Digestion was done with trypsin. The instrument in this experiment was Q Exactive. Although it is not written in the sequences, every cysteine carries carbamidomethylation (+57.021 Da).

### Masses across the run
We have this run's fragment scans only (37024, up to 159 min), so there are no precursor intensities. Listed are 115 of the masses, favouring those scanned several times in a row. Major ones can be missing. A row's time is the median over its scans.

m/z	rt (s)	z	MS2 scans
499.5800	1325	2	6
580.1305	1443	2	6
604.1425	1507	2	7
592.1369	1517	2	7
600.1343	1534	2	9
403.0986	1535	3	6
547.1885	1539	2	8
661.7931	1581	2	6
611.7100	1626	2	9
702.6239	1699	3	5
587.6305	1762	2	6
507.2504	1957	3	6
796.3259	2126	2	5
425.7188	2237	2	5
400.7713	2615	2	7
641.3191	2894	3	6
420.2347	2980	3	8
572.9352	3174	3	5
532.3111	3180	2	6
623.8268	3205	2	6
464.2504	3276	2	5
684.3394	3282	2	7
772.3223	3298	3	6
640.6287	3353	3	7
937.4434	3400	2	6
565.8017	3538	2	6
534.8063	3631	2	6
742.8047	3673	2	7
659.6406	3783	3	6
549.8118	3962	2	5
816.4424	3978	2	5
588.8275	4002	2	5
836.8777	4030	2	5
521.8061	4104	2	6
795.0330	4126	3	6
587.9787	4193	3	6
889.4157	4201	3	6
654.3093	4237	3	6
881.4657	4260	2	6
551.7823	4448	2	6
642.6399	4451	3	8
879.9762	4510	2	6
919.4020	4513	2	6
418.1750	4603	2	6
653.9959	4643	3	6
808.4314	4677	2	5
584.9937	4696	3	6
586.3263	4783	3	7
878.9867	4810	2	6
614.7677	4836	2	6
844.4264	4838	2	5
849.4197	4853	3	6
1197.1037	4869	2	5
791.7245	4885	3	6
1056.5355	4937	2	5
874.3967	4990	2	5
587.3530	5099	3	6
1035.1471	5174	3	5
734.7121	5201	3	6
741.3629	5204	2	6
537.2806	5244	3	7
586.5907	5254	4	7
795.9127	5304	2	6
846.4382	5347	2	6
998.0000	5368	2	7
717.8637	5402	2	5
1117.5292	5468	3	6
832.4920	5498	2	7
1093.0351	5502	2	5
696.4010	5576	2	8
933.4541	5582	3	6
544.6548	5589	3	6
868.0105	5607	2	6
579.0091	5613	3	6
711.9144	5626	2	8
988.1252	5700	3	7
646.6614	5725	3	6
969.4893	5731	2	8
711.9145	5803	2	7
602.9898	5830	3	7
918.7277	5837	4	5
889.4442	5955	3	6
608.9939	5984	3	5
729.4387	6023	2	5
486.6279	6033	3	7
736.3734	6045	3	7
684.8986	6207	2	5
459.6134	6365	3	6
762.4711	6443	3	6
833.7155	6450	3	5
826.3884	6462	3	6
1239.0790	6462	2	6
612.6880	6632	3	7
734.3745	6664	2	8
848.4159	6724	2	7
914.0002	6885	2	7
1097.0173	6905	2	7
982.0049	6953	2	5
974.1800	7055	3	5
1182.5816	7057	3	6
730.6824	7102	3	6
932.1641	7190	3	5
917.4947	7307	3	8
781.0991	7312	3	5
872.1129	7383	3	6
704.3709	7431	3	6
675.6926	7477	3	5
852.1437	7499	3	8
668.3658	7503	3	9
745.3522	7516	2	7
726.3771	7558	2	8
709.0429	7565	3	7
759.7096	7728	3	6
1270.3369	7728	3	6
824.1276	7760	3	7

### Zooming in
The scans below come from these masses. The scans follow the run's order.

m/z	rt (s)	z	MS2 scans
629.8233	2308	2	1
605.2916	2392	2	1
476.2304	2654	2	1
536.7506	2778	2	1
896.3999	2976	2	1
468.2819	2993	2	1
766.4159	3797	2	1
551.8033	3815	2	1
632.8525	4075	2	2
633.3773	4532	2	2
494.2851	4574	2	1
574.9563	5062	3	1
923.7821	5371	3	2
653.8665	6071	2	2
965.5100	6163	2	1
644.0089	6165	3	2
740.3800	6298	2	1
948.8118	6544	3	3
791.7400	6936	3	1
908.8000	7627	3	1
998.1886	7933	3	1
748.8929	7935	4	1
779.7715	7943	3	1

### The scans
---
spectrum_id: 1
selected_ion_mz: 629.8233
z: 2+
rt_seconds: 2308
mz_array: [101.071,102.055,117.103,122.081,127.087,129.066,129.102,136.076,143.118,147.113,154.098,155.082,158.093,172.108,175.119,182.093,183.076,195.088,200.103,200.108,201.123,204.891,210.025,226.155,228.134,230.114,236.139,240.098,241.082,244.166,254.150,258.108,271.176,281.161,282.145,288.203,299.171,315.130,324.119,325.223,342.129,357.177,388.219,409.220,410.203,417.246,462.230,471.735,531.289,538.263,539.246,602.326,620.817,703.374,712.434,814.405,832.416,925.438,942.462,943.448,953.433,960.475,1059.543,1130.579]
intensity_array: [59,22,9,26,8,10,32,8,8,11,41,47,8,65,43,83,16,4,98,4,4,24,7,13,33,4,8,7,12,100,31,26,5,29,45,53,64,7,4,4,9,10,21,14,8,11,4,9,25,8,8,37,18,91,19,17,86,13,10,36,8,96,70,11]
Rank 1: QAVQETANELR
Probability correct: 99%
Peaks accounted for:
m/z 175.119: y(1)
m/z 288.203: y(2)
m/z 417.246: y(3)
m/z 531.289: y(4)
m/z 602.326: y(5)
m/z 703.374: y(6)
m/z 832.416: y(7)
m/z 960.475: y(8)
m/z 1059.543: y(9)
m/z 1130.579: y(10)
m/z 200.103: b(2)
m/z 299.171: b(3)
m/z 158.093: y(1)-NH3
m/z 814.405: y(7)-H2O
m/z 942.462: y(8)-H2O
m/z 943.448: y(8)-NH3
m/z 471.735: y(8)-H2O(2+)
m/z 182.093: b(2)-H2O
m/z 183.076: b(2)-NH3
m/z 281.161: b(3)-H2O
m/z 282.145: b(3)-NH3
m/z 409.220: b(4)-H2O
m/z 410.203: b(4)-NH3
m/z 538.263: b(5)-H2O
m/z 539.246: b(5)-NH3
m/z 953.433: b(9)-H2O
m/z 101.071: a(1)
m/z 172.108: a(2)
m/z 271.176: a(3)
m/z 620.817: precursor-H2O(2+)
m/z 228.134: internal VQ
m/z 230.114: internal QE-CO
m/z 240.098: internal QE-H2O
m/z 258.108: internal QE
m/z 315.130: internal ANE
m/z 357.177: internal VQE
m/z 102.055: imm E

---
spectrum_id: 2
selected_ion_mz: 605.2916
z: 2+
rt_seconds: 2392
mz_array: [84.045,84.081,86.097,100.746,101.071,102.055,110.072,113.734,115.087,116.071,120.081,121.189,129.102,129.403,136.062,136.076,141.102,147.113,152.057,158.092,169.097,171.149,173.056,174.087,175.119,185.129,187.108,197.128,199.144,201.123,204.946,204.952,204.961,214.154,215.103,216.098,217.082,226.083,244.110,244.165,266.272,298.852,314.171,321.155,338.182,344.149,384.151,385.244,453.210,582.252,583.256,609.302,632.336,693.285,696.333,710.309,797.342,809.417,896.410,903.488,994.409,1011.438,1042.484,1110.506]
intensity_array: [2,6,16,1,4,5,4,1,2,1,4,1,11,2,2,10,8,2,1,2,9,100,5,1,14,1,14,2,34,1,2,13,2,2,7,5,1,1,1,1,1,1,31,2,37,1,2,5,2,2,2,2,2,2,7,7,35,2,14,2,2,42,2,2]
Rank 1: VVDVSQEDYR
Probability correct: 99%
Peaks accounted for:
m/z 175.119: y(1)
m/z 338.182: y(2)
m/z 453.210: y(3)
m/z 582.252: y(4)
m/z 710.309: y(5)
m/z 797.342: y(6)
m/z 896.410: y(7)
m/z 1011.438: y(8)
m/z 1110.506: y(9)
m/z 199.144: b(2)
m/z 314.171: b(3)
m/z 158.092: y(1)-NH3
m/z 321.155: y(2)-NH3
m/z 693.285: y(5)-NH3
m/z 994.409: y(8)-NH3
m/z 171.149: a(2)
m/z 169.097: internal VS-H2O
m/z 187.108: internal VS
m/z 215.103: internal VD
m/z 216.098: internal SQ
m/z 84.045: imm E-H2O
m/z 101.071: imm Q
m/z 102.055: imm E
m/z 136.076: imm Y

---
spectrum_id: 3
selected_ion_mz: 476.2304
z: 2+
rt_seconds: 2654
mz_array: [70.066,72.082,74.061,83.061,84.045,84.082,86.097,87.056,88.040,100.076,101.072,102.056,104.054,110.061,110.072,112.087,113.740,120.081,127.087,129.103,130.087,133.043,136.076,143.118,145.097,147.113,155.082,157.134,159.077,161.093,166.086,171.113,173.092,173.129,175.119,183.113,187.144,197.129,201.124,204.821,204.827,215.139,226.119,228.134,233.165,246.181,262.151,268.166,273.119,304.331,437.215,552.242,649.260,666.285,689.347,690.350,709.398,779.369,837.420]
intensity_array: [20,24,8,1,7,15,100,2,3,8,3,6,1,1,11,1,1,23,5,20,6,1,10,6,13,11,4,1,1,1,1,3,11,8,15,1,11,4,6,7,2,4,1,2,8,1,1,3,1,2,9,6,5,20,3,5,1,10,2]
Rank 1: ATLNDFDR
Probability correct: 98%
Peaks accounted for:
m/z 175.119: y(1)
m/z 437.215: y(3)
m/z 552.242: y(4)
m/z 666.285: y(5)
m/z 779.369: y(6)
m/z 173.092: b(2)
m/z 273.119: y(2)-NH3
m/z 649.260: y(5)-NH3
m/z 155.082: b(2)-H2O
m/z 268.166: b(3)-H2O
m/z 145.097: a(2)
m/z 187.144: internal TL-CO
m/z 197.129: internal TL-H2O
m/z 215.139: internal TL
m/z 228.134: internal LN
m/z 74.061: imm T
m/z 86.097: imm L/I
m/z 87.056: imm N
m/z 88.040: imm D
m/z 112.087: imm R-NH3
m/z 120.081: imm F

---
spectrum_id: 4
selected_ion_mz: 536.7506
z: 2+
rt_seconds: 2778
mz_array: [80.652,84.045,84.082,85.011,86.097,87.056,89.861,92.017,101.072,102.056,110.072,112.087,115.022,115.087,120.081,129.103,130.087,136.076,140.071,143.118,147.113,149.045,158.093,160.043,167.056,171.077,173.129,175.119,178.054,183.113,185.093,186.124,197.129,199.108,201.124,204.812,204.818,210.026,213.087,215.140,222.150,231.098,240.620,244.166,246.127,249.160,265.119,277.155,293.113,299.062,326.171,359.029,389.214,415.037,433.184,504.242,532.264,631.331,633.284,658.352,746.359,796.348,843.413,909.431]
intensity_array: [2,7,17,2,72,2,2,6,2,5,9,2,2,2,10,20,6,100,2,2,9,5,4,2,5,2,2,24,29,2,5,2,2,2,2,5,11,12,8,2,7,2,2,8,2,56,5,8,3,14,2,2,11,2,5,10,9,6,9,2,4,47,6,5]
Rank 1: YIYEDVDR
Probability correct: 99%
Peaks accounted for:
m/z 175.119: y(1)
m/z 389.214: y(3)
m/z 504.242: y(4)
m/z 633.284: y(5)
m/z 796.348: y(6)
m/z 909.431: y(7)
m/z 277.155: b(2)
m/z 158.093: y(1)-NH3
m/z 249.160: a(2)
m/z 265.119: internal YE-CO
m/z 293.113: internal YE
m/z 84.045: imm E-H2O
m/z 86.097: imm L/I
m/z 102.056: imm E
m/z 112.087: imm R-NH3
m/z 136.076: imm Y

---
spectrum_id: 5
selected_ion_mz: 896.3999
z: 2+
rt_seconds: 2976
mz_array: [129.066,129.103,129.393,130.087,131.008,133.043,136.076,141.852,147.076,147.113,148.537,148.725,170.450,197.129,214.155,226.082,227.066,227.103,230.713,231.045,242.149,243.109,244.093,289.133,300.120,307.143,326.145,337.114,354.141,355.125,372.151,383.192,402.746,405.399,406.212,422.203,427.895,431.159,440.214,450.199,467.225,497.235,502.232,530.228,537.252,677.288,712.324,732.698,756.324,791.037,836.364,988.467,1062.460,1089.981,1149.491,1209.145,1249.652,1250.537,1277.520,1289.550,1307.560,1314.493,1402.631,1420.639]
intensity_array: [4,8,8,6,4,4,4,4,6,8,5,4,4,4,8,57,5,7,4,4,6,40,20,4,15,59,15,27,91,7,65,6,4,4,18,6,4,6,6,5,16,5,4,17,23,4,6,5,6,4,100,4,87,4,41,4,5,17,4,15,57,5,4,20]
Rank 1: ENQLGTSPEPSDMVCK
Probability correct: 99%
Peaks accounted for:
m/z 147.113: y(1)
m/z 307.143: y(2)
m/z 406.212: y(3)
m/z 537.252: y(4)
m/z 836.364: y(7)
m/z 1062.460: y(9)
m/z 1149.491: y(10)
m/z 1250.537: y(11)
m/z 1307.560: y(12)
m/z 1420.639: y(13)
m/z 244.093: b(2)
m/z 372.151: b(3)
m/z 129.103: y(1)-H2O
m/z 130.087: y(1)-NH3
m/z 289.133: y(2)-H2O
m/z 1289.550: y(12)-H2O
m/z 1402.631: y(13)-H2O
m/z 226.082: b(2)-H2O
m/z 227.066: b(2)-NH3
m/z 354.141: b(3)-H2O
m/z 355.125: b(3)-NH3
m/z 467.225: b(4)-H2O
m/z 712.324: b(7)-H2O
m/z 214.155: internal QL-CO
m/z 227.103: internal PE
m/z 242.149: internal QL
m/z 243.109: internal NQ
m/z 300.120: internal PSD
m/z 431.159: internal PSDM
m/z 530.228: internal PSDMV
m/z 133.043: imm C(cam)

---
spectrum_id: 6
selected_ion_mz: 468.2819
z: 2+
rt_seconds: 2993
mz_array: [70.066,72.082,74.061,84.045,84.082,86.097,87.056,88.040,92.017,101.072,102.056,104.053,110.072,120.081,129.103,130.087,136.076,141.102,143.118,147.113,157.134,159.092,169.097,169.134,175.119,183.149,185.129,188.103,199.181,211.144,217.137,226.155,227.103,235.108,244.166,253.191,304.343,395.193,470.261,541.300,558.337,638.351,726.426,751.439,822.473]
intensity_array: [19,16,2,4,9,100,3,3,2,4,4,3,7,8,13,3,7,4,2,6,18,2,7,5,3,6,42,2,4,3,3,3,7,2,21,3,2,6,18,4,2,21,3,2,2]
Rank 1: IALPAPEPK
Probability correct: 99%
Peaks accounted for:
m/z 147.113: y(1)
m/z 244.166: y(2)
m/z 470.261: y(4)
m/z 541.300: y(5)
m/z 638.351: y(6)
m/z 751.439: y(7)
m/z 822.473: y(8)
m/z 185.129: b(2)
m/z 129.103: y(1)-H2O
m/z 130.087: y(1)-NH3
m/z 226.155: y(2)-H2O
m/z 157.134: a(2)
m/z 141.102: internal PA-CO
m/z 169.097: internal PA
m/z 183.149: internal LP-CO
m/z 211.144: internal LP
m/z 227.103: internal PE
m/z 395.193: internal PAPE
m/z 70.066: imm P
m/z 84.045: imm E-H2O
m/z 84.082: imm K-NH3
m/z 86.097: imm L/I
m/z 102.056: imm E

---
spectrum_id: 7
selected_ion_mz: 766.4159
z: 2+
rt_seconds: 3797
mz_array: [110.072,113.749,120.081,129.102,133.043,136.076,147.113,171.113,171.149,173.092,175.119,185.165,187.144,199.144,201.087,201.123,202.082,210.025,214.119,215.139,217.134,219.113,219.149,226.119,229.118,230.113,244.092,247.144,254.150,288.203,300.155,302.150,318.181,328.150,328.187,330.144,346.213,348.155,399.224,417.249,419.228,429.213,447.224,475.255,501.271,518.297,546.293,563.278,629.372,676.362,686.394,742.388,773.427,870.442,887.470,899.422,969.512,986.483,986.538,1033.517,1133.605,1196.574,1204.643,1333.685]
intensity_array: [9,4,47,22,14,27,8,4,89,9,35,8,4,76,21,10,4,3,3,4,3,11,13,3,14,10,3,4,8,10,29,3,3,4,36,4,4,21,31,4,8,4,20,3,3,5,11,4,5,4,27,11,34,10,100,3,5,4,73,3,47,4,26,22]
Rank 1: VVEAFVNSGGNAVLR
Probability correct: 99%
Peaks accounted for:
m/z 175.119: y(1)
m/z 288.203: y(2)
m/z 629.372: y(6)
m/z 686.394: y(7)
m/z 773.427: y(8)
m/z 887.470: y(9)
m/z 986.538: y(10)
m/z 1133.605: y(11)
m/z 1204.643: y(12)
m/z 1333.685: y(13)
m/z 199.144: b(2)
m/z 328.187: b(3)
m/z 399.224: b(4)
m/z 546.293: b(5)
m/z 870.442: y(9)-NH3
m/z 969.512: y(10)-NH3
m/z 171.149: a(2)
m/z 518.297: a(5)
m/z 171.113: internal AV
m/z 173.092: internal EA-CO
m/z 201.087: internal EA
m/z 201.123: internal VE-CO
m/z 202.082: internal NS
m/z 214.119: internal VN
m/z 219.113: internal AF
m/z 219.149: internal FV-CO
m/z 229.118: internal VE
m/z 247.144: internal FV
m/z 300.155: internal VEA
m/z 318.181: internal AFV
m/z 330.144: internal EAF-H2O
m/z 348.155: internal EAF
m/z 447.224: internal VEAF
m/z 120.081: imm F

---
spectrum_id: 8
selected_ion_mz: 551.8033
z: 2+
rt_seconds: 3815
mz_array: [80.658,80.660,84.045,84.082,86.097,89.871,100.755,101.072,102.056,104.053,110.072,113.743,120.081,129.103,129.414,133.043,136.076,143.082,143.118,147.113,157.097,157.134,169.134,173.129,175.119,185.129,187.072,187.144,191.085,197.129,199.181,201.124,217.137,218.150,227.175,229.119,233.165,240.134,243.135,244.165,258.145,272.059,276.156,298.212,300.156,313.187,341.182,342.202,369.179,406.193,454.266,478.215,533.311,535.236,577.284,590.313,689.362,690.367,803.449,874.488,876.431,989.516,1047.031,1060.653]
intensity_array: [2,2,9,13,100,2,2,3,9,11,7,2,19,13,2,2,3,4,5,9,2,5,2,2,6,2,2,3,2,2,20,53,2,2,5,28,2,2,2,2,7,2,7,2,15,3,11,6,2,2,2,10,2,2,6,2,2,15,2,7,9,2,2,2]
Rank 1: DIAILVSDEK
Probability correct: 98%
Peaks accounted for:
m/z 147.113: y(1)
m/z 276.156: y(2)
m/z 478.215: y(4)
m/z 577.284: y(5)
m/z 690.367: y(6)
m/z 803.449: y(7)
m/z 874.488: y(8)
m/z 229.119: b(2)
m/z 300.156: b(3)
m/z 129.103: y(1)-H2O
m/z 258.145: y(2)-H2O
m/z 201.124: a(2)
m/z 157.134: internal IA-CO
m/z 185.129: internal IA
m/z 199.181: internal IL-CO
m/z 227.175: internal IL
m/z 298.212: internal IAI
m/z 84.045: imm E-H2O
m/z 84.082: imm K-NH3
m/z 86.097: imm L/I
m/z 102.056: imm E

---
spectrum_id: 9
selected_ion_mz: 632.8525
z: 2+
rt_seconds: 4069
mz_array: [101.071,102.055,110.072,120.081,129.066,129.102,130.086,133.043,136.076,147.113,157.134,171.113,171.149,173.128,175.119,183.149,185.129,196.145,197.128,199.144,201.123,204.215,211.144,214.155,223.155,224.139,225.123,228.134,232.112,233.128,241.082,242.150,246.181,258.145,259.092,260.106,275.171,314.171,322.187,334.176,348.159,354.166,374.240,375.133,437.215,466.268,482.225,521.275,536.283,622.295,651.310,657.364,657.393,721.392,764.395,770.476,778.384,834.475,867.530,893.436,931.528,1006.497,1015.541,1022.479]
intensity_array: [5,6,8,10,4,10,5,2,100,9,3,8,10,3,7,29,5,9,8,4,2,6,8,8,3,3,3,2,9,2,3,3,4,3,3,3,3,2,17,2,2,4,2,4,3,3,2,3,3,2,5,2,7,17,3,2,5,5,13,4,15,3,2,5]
Rank 1: IGYPISLM(+15.99)VQK
Probability correct: 99%
Peaks accounted for:
m/z 147.113: y(1)
m/z 275.171: y(2)
m/z 374.240: y(3)
m/z 521.275: y(4)
m/z 721.392: y(6)
m/z 834.475: y(7)
m/z 931.528: y(8)
m/z 466.268: y(8)(2+)
m/z 171.113: b(2)
m/z 334.176: b(3)
m/z 129.102: y(1)-H2O
m/z 130.086: y(1)-NH3
m/z 258.145: y(2)-NH3
m/z 657.393: y(6)-CH4SO
m/z 770.476: y(7)-CH4SO
m/z 867.530: y(8)-CH4SO
m/z 348.159: internal SLM(+15.99)
m/z 657.364: internal PISLM(+15.99)V
m/z 101.071: imm Q
m/z 136.076: imm Y

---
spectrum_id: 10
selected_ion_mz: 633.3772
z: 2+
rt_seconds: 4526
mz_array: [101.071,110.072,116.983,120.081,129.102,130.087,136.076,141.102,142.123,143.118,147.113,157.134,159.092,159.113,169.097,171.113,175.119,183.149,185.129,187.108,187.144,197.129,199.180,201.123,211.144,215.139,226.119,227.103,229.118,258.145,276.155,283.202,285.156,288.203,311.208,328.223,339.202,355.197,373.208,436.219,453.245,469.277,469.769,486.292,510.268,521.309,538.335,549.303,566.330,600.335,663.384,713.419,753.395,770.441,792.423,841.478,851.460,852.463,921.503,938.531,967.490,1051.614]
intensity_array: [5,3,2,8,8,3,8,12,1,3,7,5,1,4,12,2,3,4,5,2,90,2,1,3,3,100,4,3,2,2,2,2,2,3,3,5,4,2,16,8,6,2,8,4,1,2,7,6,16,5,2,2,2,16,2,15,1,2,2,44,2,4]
Rank 1: TLLPAGLNLPEK
Probability correct: 99%
Peaks accounted for:
m/z 147.113: y(1)
m/z 276.155: y(2)
m/z 373.208: y(3)
m/z 486.292: y(4)
m/z 600.335: y(5)
m/z 713.419: y(6)
m/z 770.441: y(7)
m/z 841.478: y(8)
m/z 938.531: y(9)
m/z 469.769: y(9)(2+)
m/z 1051.614: y(10)
m/z 215.139: b(2)
m/z 328.223: b(3)
m/z 129.102: y(1)-H2O
m/z 130.087: y(1)-NH3
m/z 258.145: y(2)-H2O
m/z 355.197: y(3)-H2O
m/z 921.503: y(9)-NH3
m/z 197.129: b(2)-H2O
m/z 187.144: a(2)
m/z 141.102: internal PA-CO
m/z 143.118: internal GL-CO
m/z 169.097: internal PA
m/z 171.113: internal GL
m/z 183.149: internal LP-CO
m/z 211.144: internal LP
m/z 226.119: internal PAG
m/z 227.103: internal PE
m/z 285.156: internal GLN
m/z 339.202: internal LPAG
m/z 453.245: internal PAGLN
m/z 566.330: internal PAGLNL

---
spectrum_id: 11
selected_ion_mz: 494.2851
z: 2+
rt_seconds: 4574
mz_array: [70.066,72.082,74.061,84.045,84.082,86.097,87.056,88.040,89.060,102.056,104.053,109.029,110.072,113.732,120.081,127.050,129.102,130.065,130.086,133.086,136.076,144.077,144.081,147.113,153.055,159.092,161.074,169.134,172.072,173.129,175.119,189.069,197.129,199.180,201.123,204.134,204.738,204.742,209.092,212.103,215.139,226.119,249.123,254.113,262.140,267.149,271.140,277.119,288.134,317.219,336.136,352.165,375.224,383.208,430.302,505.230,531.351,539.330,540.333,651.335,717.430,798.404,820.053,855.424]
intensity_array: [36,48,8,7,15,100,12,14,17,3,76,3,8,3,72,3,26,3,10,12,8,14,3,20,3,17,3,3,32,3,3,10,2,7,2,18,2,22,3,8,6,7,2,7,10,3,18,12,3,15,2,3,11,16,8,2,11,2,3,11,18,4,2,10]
Rank 1: NGVWTLLGK
Probability correct: 50%
Other contenders: NGVWTLIGK, probability 50%
Peaks accounted for (best match):
m/z 147.113: y(1)
m/z 204.134: y(2)
m/z 317.219: y(3)
m/z 430.302: y(4)
m/z 531.351: y(5)
m/z 717.430: y(6)
m/z 172.072: b(2)
m/z 271.140: b(3)
m/z 129.102: y(1)-H2O
m/z 130.086: y(1)-NH3
m/z 254.113: b(3)-NH3
m/z 87.056: a(1)
m/z 144.077: a(2)
m/z 197.129: internal TL-H2O
m/z 215.139: internal TL
m/z 288.134: internal WT
m/z 72.082: imm V
m/z 74.061: imm T
m/z 84.082: imm K-NH3
m/z 86.097: imm L/I
m/z 159.092: imm W

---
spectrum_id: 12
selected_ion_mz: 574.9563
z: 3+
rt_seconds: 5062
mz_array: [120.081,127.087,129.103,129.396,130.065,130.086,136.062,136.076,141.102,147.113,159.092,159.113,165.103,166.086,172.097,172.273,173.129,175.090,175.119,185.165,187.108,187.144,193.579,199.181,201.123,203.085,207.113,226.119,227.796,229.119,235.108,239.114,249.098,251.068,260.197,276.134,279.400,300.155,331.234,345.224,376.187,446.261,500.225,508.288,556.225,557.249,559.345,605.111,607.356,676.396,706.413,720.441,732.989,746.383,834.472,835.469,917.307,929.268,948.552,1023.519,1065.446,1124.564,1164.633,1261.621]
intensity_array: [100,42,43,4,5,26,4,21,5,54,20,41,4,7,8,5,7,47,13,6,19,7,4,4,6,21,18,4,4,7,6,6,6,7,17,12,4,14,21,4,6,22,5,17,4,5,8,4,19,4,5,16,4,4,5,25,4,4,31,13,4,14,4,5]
Rank 1: VSFQHTGMEFIDALK
Probability correct: 99%
Peaks accounted for:
m/z 147.113: y(1)
m/z 260.197: y(2)
m/z 331.234: y(3)
m/z 446.261: y(4)
m/z 559.345: y(5)
m/z 706.413: y(6)
m/z 1023.519: y(9)
m/z 1124.564: y(10)
m/z 1261.621: y(11)
m/z 187.108: b(2)
m/z 129.103: y(1)-H2O
m/z 130.086: y(1)-NH3
m/z 500.225: b(9)-H2O(2+)
m/z 159.113: a(2)
m/z 201.123: internal ID-CO
m/z 207.113: internal SF-CO
m/z 229.119: internal ID
m/z 235.108: internal SF
m/z 239.114: internal HT
m/z 276.134: internal FQ
m/z 300.155: internal IDA
m/z 376.187: internal FID
m/z 120.081: imm F

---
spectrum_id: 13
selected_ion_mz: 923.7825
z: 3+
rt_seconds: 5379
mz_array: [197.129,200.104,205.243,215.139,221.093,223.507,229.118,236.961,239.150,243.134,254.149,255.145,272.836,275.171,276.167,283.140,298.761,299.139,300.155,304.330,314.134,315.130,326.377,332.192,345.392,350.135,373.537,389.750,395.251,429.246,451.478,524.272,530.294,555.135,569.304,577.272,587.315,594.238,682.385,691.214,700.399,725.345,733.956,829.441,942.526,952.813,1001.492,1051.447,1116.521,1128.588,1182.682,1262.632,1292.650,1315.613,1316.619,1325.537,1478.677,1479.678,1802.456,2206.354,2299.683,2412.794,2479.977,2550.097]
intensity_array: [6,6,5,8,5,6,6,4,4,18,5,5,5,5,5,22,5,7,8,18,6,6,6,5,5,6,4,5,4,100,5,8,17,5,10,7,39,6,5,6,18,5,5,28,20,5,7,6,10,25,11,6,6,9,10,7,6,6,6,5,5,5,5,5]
Rank 1: SPEPLSNYLDAQYYGEIEIGTPGQK
Probability correct: 99%
Peaks accounted for:
m/z 275.171: y(2)
m/z 332.192: y(3)
m/z 429.246: y(4)
m/z 530.294: y(5)
m/z 587.315: y(6)
m/z 700.399: y(7)
m/z 829.441: y(8)
m/z 942.526: y(9)
m/z 1128.588: y(11)
m/z 314.134: b(3)
m/z 524.272: b(5)
m/z 725.345: b(7)
m/z 1001.492: b(9)
m/z 1116.521: b(10)
m/z 1315.613: b(12)
m/z 1478.677: b(13)
m/z 569.304: y(6)-H2O
m/z 682.385: y(7)-H2O
m/z 200.104: internal AQ
m/z 215.139: internal EI-CO
m/z 221.093: internal YG
m/z 229.118: internal LD
m/z 243.134: internal EI
m/z 283.140: internal PGQ
m/z 300.155: internal LDA
m/z 315.130: internal DAQ
m/z 350.135: internal YGE
m/z 1316.619: b(12) M+1
m/z 1479.678: b(13) M+1

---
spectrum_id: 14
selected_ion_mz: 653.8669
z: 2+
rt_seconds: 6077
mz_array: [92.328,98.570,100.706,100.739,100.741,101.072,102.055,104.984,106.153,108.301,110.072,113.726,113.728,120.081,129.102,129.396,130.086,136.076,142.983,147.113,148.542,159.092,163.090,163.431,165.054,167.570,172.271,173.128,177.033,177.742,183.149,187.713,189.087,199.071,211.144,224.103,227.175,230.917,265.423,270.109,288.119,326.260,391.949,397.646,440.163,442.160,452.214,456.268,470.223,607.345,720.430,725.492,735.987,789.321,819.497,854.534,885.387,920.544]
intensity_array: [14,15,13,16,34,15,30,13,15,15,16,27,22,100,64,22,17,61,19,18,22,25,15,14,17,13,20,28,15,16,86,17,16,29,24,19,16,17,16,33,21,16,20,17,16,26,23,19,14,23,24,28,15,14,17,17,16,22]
Rank 1: ESAVTVLFEALK
Probability correct: 99%
Peaks accounted for:
m/z 147.113: y(1)
m/z 607.345: y(5)
m/z 720.430: y(6)
m/z 819.497: y(7)
m/z 920.544: y(8)
m/z 288.119: b(3)
m/z 129.102: y(1)-H2O
m/z 130.086: y(1)-NH3
m/z 199.071: b(2)-H2O
m/z 270.109: b(3)-H2O
m/z 470.223: b(5)-H2O
m/z 102.055: a(1)
m/z 189.087: a(2)
m/z 120.081: imm F

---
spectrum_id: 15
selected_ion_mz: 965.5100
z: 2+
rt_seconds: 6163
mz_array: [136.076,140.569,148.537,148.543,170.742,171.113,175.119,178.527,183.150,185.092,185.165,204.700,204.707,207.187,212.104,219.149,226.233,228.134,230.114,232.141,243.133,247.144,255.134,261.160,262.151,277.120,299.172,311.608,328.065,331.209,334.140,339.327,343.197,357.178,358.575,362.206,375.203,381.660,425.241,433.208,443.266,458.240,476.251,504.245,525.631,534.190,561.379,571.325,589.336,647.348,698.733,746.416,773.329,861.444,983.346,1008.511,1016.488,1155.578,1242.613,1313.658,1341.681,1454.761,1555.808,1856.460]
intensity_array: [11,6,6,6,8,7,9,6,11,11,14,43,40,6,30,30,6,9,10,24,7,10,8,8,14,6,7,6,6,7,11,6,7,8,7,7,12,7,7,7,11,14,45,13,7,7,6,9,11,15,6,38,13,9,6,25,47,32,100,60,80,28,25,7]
Rank 1: FVQTLVSFFDVSQTVGR
Probability correct: 99%
Peaks accounted for:
m/z 175.119: y(1)
m/z 232.141: y(2)
m/z 331.209: y(3)
m/z 647.348: y(6)
m/z 746.416: y(7)
m/z 861.444: y(8)
m/z 1008.511: y(9)
m/z 1155.578: y(10)
m/z 1242.613: y(11)
m/z 1341.681: y(12)
m/z 1454.761: y(13)
m/z 1555.808: y(14)
m/z 247.144: b(2)
m/z 375.203: b(3)
m/z 476.251: b(4)
m/z 589.336: b(5)
m/z 458.240: b(4)-H2O
m/z 571.325: b(5)-H2O
m/z 219.149: a(2)
m/z 212.104: internal QT-H2O
m/z 228.134: internal VQ
m/z 230.114: internal QT
m/z 343.197: internal QTL

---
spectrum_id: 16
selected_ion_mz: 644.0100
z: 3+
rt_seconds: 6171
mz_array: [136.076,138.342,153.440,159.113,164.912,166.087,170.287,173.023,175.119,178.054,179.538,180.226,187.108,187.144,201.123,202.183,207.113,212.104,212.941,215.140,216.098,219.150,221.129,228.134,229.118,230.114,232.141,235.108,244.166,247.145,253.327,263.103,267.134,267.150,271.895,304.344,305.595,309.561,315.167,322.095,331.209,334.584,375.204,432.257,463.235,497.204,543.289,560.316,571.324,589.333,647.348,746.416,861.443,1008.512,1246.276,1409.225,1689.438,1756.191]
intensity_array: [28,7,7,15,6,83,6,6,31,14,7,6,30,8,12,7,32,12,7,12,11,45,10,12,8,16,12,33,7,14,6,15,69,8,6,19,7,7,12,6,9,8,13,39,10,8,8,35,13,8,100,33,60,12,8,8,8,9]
Same neutral mass as scan 15, in a different charge state and at about the same time. Shared peaks include that scan's b(5), y(1), y(2), y(3), y(6), y(7), y(8) and y(9).
Rank 1: FVQTLVSFFDVSQTVGR
Probability correct: 99%
Peaks accounted for:
m/z 175.119: y(1)
m/z 232.141: y(2)
m/z 331.209: y(3)
m/z 432.257: y(4)
m/z 560.316: y(5)
m/z 647.348: y(6)
m/z 746.416: y(7)
m/z 861.443: y(8)
m/z 1008.512: y(9)
m/z 247.145: b(2)
m/z 375.204: b(3)
m/z 589.333: b(5)
m/z 543.289: y(5)-NH3
m/z 571.324: b(5)-H2O
m/z 219.150: a(2)
m/z 159.113: internal VS-CO
m/z 187.108: internal VS
m/z 187.144: internal TL-CO
m/z 201.123: internal TV
m/z 207.113: internal SF-CO
m/z 212.104: internal QT-H2O
m/z 215.140: internal TL
m/z 216.098: internal SQ
m/z 228.134: internal VQ
m/z 230.114: internal QT
m/z 235.108: internal SF
m/z 263.103: internal FD
m/z 315.167: internal VSQ
m/z 497.204: internal SFFD

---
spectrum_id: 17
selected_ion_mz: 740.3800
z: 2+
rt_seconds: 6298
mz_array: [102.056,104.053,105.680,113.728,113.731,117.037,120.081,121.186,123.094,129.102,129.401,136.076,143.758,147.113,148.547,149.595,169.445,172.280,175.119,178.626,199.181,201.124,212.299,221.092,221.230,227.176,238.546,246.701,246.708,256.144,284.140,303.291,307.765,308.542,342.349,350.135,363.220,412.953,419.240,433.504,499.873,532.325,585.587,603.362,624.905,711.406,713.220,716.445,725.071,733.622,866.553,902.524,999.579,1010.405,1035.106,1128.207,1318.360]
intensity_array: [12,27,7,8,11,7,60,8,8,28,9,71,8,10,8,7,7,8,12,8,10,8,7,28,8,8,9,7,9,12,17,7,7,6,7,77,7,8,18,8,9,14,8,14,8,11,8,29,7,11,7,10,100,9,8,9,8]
Rank 1: YGEMPWLALPFR
Probability correct: 99%
Peaks accounted for:
m/z 175.119: y(1)
m/z 419.240: y(3)
m/z 532.325: y(4)
m/z 603.362: y(5)
m/z 716.445: y(6)
m/z 902.524: y(7)
m/z 999.579: y(8)
m/z 221.092: b(2)
m/z 350.135: b(3)
m/z 256.144: internal PW-CO
m/z 284.140: internal PW
m/z 102.056: imm E
m/z 104.053: imm M
m/z 120.081: imm F
m/z 136.076: imm Y

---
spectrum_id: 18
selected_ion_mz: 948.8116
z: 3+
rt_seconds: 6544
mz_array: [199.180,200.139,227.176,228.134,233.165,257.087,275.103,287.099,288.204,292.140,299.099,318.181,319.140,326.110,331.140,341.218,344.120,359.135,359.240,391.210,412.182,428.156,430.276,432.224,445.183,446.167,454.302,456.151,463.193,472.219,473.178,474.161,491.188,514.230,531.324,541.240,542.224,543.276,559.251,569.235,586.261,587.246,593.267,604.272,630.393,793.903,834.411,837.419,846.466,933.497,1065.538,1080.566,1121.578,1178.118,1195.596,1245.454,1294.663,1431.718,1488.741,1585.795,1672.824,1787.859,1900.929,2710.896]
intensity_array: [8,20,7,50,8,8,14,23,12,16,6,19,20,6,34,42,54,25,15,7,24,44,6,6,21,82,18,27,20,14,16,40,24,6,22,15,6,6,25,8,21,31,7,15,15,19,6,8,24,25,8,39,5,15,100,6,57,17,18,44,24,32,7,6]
Rank 1: DGNGFLINLIDSPGHVDFSSEVTAALR
Probability correct: 99%
Peaks accounted for:
m/z 288.204: y(2)
m/z 359.240: y(3)
m/z 430.276: y(4)
m/z 531.324: y(5)
m/z 630.393: y(6)
m/z 846.466: y(8)
m/z 933.497: y(9)
m/z 1080.566: y(10)
m/z 1195.596: y(11)
m/z 1294.663: y(12)
m/z 1431.718: y(13)
m/z 1488.741: y(14)
m/z 1585.795: y(15)
m/z 1672.824: y(16)
m/z 1787.859: y(17)
m/z 1900.929: y(18)
m/z 287.099: b(3)
m/z 344.120: b(4)
m/z 491.188: b(5)
m/z 604.272: b(6)
m/z 326.110: b(4)-H2O
m/z 473.178: b(5)-H2O
m/z 474.161: b(5)-NH3
m/z 586.261: b(6)-H2O
m/z 587.246: b(6)-NH3
m/z 463.193: a(5)
m/z 199.180: internal LI-CO
m/z 200.139: internal IN-CO
m/z 227.176: internal LI
m/z 228.134: internal IN
m/z 292.140: internal PGH
m/z 318.181: internal GFL
m/z 319.140: internal NGF
m/z 341.218: internal LIN
m/z 391.210: internal PGHV
m/z 432.224: internal NGFL
m/z 454.302: internal LINL

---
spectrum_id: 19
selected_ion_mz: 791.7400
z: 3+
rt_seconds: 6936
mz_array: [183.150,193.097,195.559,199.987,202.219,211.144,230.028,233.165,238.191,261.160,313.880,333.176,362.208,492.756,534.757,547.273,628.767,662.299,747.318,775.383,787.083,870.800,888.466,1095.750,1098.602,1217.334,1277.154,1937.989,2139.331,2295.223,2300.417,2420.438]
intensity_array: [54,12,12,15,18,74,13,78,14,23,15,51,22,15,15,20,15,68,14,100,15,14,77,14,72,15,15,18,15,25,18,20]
Rank 1: LFTVSSFETDFPLILDVDGEK as its M+1 isotope
Probability correct: 90%
Peaks accounted for:
m/z 333.176: y(3)
m/z 547.273: y(5)
m/z 662.299: y(6)
m/z 775.383: y(7)
m/z 888.466: y(8)
m/z 1098.602: y(10)
m/z 261.160: b(2)
m/z 362.208: b(3)
m/z 233.165: a(2)
m/z 183.150: internal PL-CO
m/z 211.144: internal PL

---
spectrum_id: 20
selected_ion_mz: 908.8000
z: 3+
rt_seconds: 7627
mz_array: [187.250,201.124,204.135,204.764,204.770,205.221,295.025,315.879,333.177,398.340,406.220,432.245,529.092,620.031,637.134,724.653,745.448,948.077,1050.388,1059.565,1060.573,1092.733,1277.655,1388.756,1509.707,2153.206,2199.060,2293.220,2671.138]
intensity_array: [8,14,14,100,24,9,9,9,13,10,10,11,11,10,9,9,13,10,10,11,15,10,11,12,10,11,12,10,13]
Rank 1: VTDFAEETEINTSILENALSLVEGK as its M+2 isotope
Probability correct: 90%
Peaks accounted for:
m/z 204.135: y(2)
m/z 333.177: y(3)
m/z 432.245: y(4)
m/z 745.448: y(7)
m/z 1059.565: y(10)
m/z 201.124: b(2)
m/z 1060.573: y(10) M+1

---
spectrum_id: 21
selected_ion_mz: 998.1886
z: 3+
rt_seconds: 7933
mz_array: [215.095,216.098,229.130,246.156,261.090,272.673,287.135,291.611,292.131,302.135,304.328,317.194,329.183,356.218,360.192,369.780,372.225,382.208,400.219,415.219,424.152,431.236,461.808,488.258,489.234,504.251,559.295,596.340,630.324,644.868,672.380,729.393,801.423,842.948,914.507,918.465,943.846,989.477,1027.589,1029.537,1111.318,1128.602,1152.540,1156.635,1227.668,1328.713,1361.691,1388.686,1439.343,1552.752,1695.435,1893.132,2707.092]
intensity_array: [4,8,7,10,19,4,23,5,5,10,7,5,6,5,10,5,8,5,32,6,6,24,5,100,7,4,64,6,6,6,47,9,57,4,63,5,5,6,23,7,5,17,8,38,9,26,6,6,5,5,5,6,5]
Rank 1: IASGAPVYQAAVMEYLTAEILELAGNAAR
Probability correct: 99%
Peaks accounted for:
m/z 246.156: y(2)
m/z 317.194: y(3)
m/z 431.236: y(4)
m/z 488.258: y(5)
m/z 559.295: y(6)
m/z 672.380: y(7)
m/z 801.423: y(8)
m/z 914.507: y(9)
m/z 1027.589: y(10)
m/z 1156.635: y(11)
m/z 1227.668: y(12)
m/z 1328.713: y(13)
m/z 329.183: b(4)
m/z 400.219: b(5)
m/z 596.340: b(7)
m/z 1029.537: b(11)
m/z 1128.602: b(12)
m/z 1388.686: b(14)
m/z 229.130: y(2)-NH3
m/z 382.208: b(5)-H2O
m/z 372.225: a(5)
m/z 216.098: internal ASG
m/z 261.090: internal ME
m/z 287.135: internal ASGA
m/z 292.131: internal YQ
m/z 302.135: internal TAE
m/z 356.218: internal EIL
m/z 360.192: internal PVY
m/z 415.219: internal LTAE
m/z 424.152: internal MEY
m/z 630.324: internal PVYQAA

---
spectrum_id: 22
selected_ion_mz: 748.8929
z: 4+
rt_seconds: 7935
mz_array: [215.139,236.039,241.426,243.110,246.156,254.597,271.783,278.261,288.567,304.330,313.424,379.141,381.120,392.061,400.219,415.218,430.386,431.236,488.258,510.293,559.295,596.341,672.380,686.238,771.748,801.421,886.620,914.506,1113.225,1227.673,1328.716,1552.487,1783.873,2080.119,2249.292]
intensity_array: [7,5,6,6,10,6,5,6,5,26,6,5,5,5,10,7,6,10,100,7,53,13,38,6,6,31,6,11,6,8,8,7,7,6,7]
Same neutral mass as scan 21, at another charge and at about the same time. Recurring here: scan 21's y(4), y(5), y(6), y(7), y(8), y(9), y(12) and y(13).
Rank 1: IASGAPVYQAAVMEYLTAEILELAGNAAR
Probability correct: 90%
Peaks accounted for:
m/z 246.156: y(2)
m/z 431.236: y(4)
m/z 488.258: y(5)
m/z 559.295: y(6)
m/z 672.380: y(7)
m/z 801.421: y(8)
m/z 914.506: y(9)
m/z 1227.673: y(12)
m/z 1328.716: y(13)
m/z 400.219: b(5)
m/z 596.341: b(7)
m/z 215.139: internal LT
m/z 243.110: internal AGN
m/z 415.218: internal LTAE

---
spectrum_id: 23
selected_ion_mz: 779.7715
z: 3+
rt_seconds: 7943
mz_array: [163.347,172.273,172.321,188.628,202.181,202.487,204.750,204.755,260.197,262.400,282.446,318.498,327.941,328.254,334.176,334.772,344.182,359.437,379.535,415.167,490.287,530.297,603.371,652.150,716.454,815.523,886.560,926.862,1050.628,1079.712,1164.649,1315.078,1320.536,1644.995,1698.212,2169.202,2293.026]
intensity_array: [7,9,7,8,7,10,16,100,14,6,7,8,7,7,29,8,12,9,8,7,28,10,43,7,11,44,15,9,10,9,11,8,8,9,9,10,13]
Rank 1: IGYLTIEQALADYAVLLTELK
Probability correct: 90%
Peaks accounted for:
m/z 260.197: y(2)
m/z 490.287: y(4)
m/z 603.371: y(5)
m/z 716.454: y(6)
m/z 815.523: y(7)
m/z 886.560: y(8)
m/z 1164.649: y(10)
m/z 334.176: b(3)
m/z 530.297: b(5)-H2O
m/z 344.182: internal TIE

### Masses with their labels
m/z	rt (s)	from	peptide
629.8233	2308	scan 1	QAVQETANELR
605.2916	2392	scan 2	VVDVSQEDYR
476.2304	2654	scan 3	ATLNDFDR
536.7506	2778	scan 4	YIYEDVDR
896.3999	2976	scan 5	ENQLGTSPEPSDMVCK
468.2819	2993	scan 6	IALPAPEPK
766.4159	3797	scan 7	VVEAFVNSGGNAVLR
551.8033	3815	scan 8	DIAILVSDEK
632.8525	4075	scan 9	IGYPISLM(+15.99)VQK
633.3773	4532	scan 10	TLLPAGLNLPEK
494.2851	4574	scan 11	NGVWTLLGK (I or L uncertain)
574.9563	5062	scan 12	VSFQHTGMEFIDALK
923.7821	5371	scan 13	SPEPLSNYLDAQYYGEIEIGTPGQK
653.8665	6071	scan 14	ESAVTVLFEALK
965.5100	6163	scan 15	FVQTLVSFFDVSQTVGR
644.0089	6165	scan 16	FVQTLVSFFDVSQTVGR
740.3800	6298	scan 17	YGEMPWLALPFR
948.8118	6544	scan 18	DGNGFLINLIDSPGHVDFSSEVTAALR
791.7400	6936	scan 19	LFTVSSFETDFPLILDVDGEK as its M+1 isotope
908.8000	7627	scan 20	VTDFAEETEINTSILENALSLVEGK as its M+2 isotope
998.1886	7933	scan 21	IASGAPVYQAAVMEYLTAEILELAGNAAR
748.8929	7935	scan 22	IASGAPVYQAAVMEYLTAEILELAGNAAR
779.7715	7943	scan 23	IGYLTIEQALADYAVLLTELK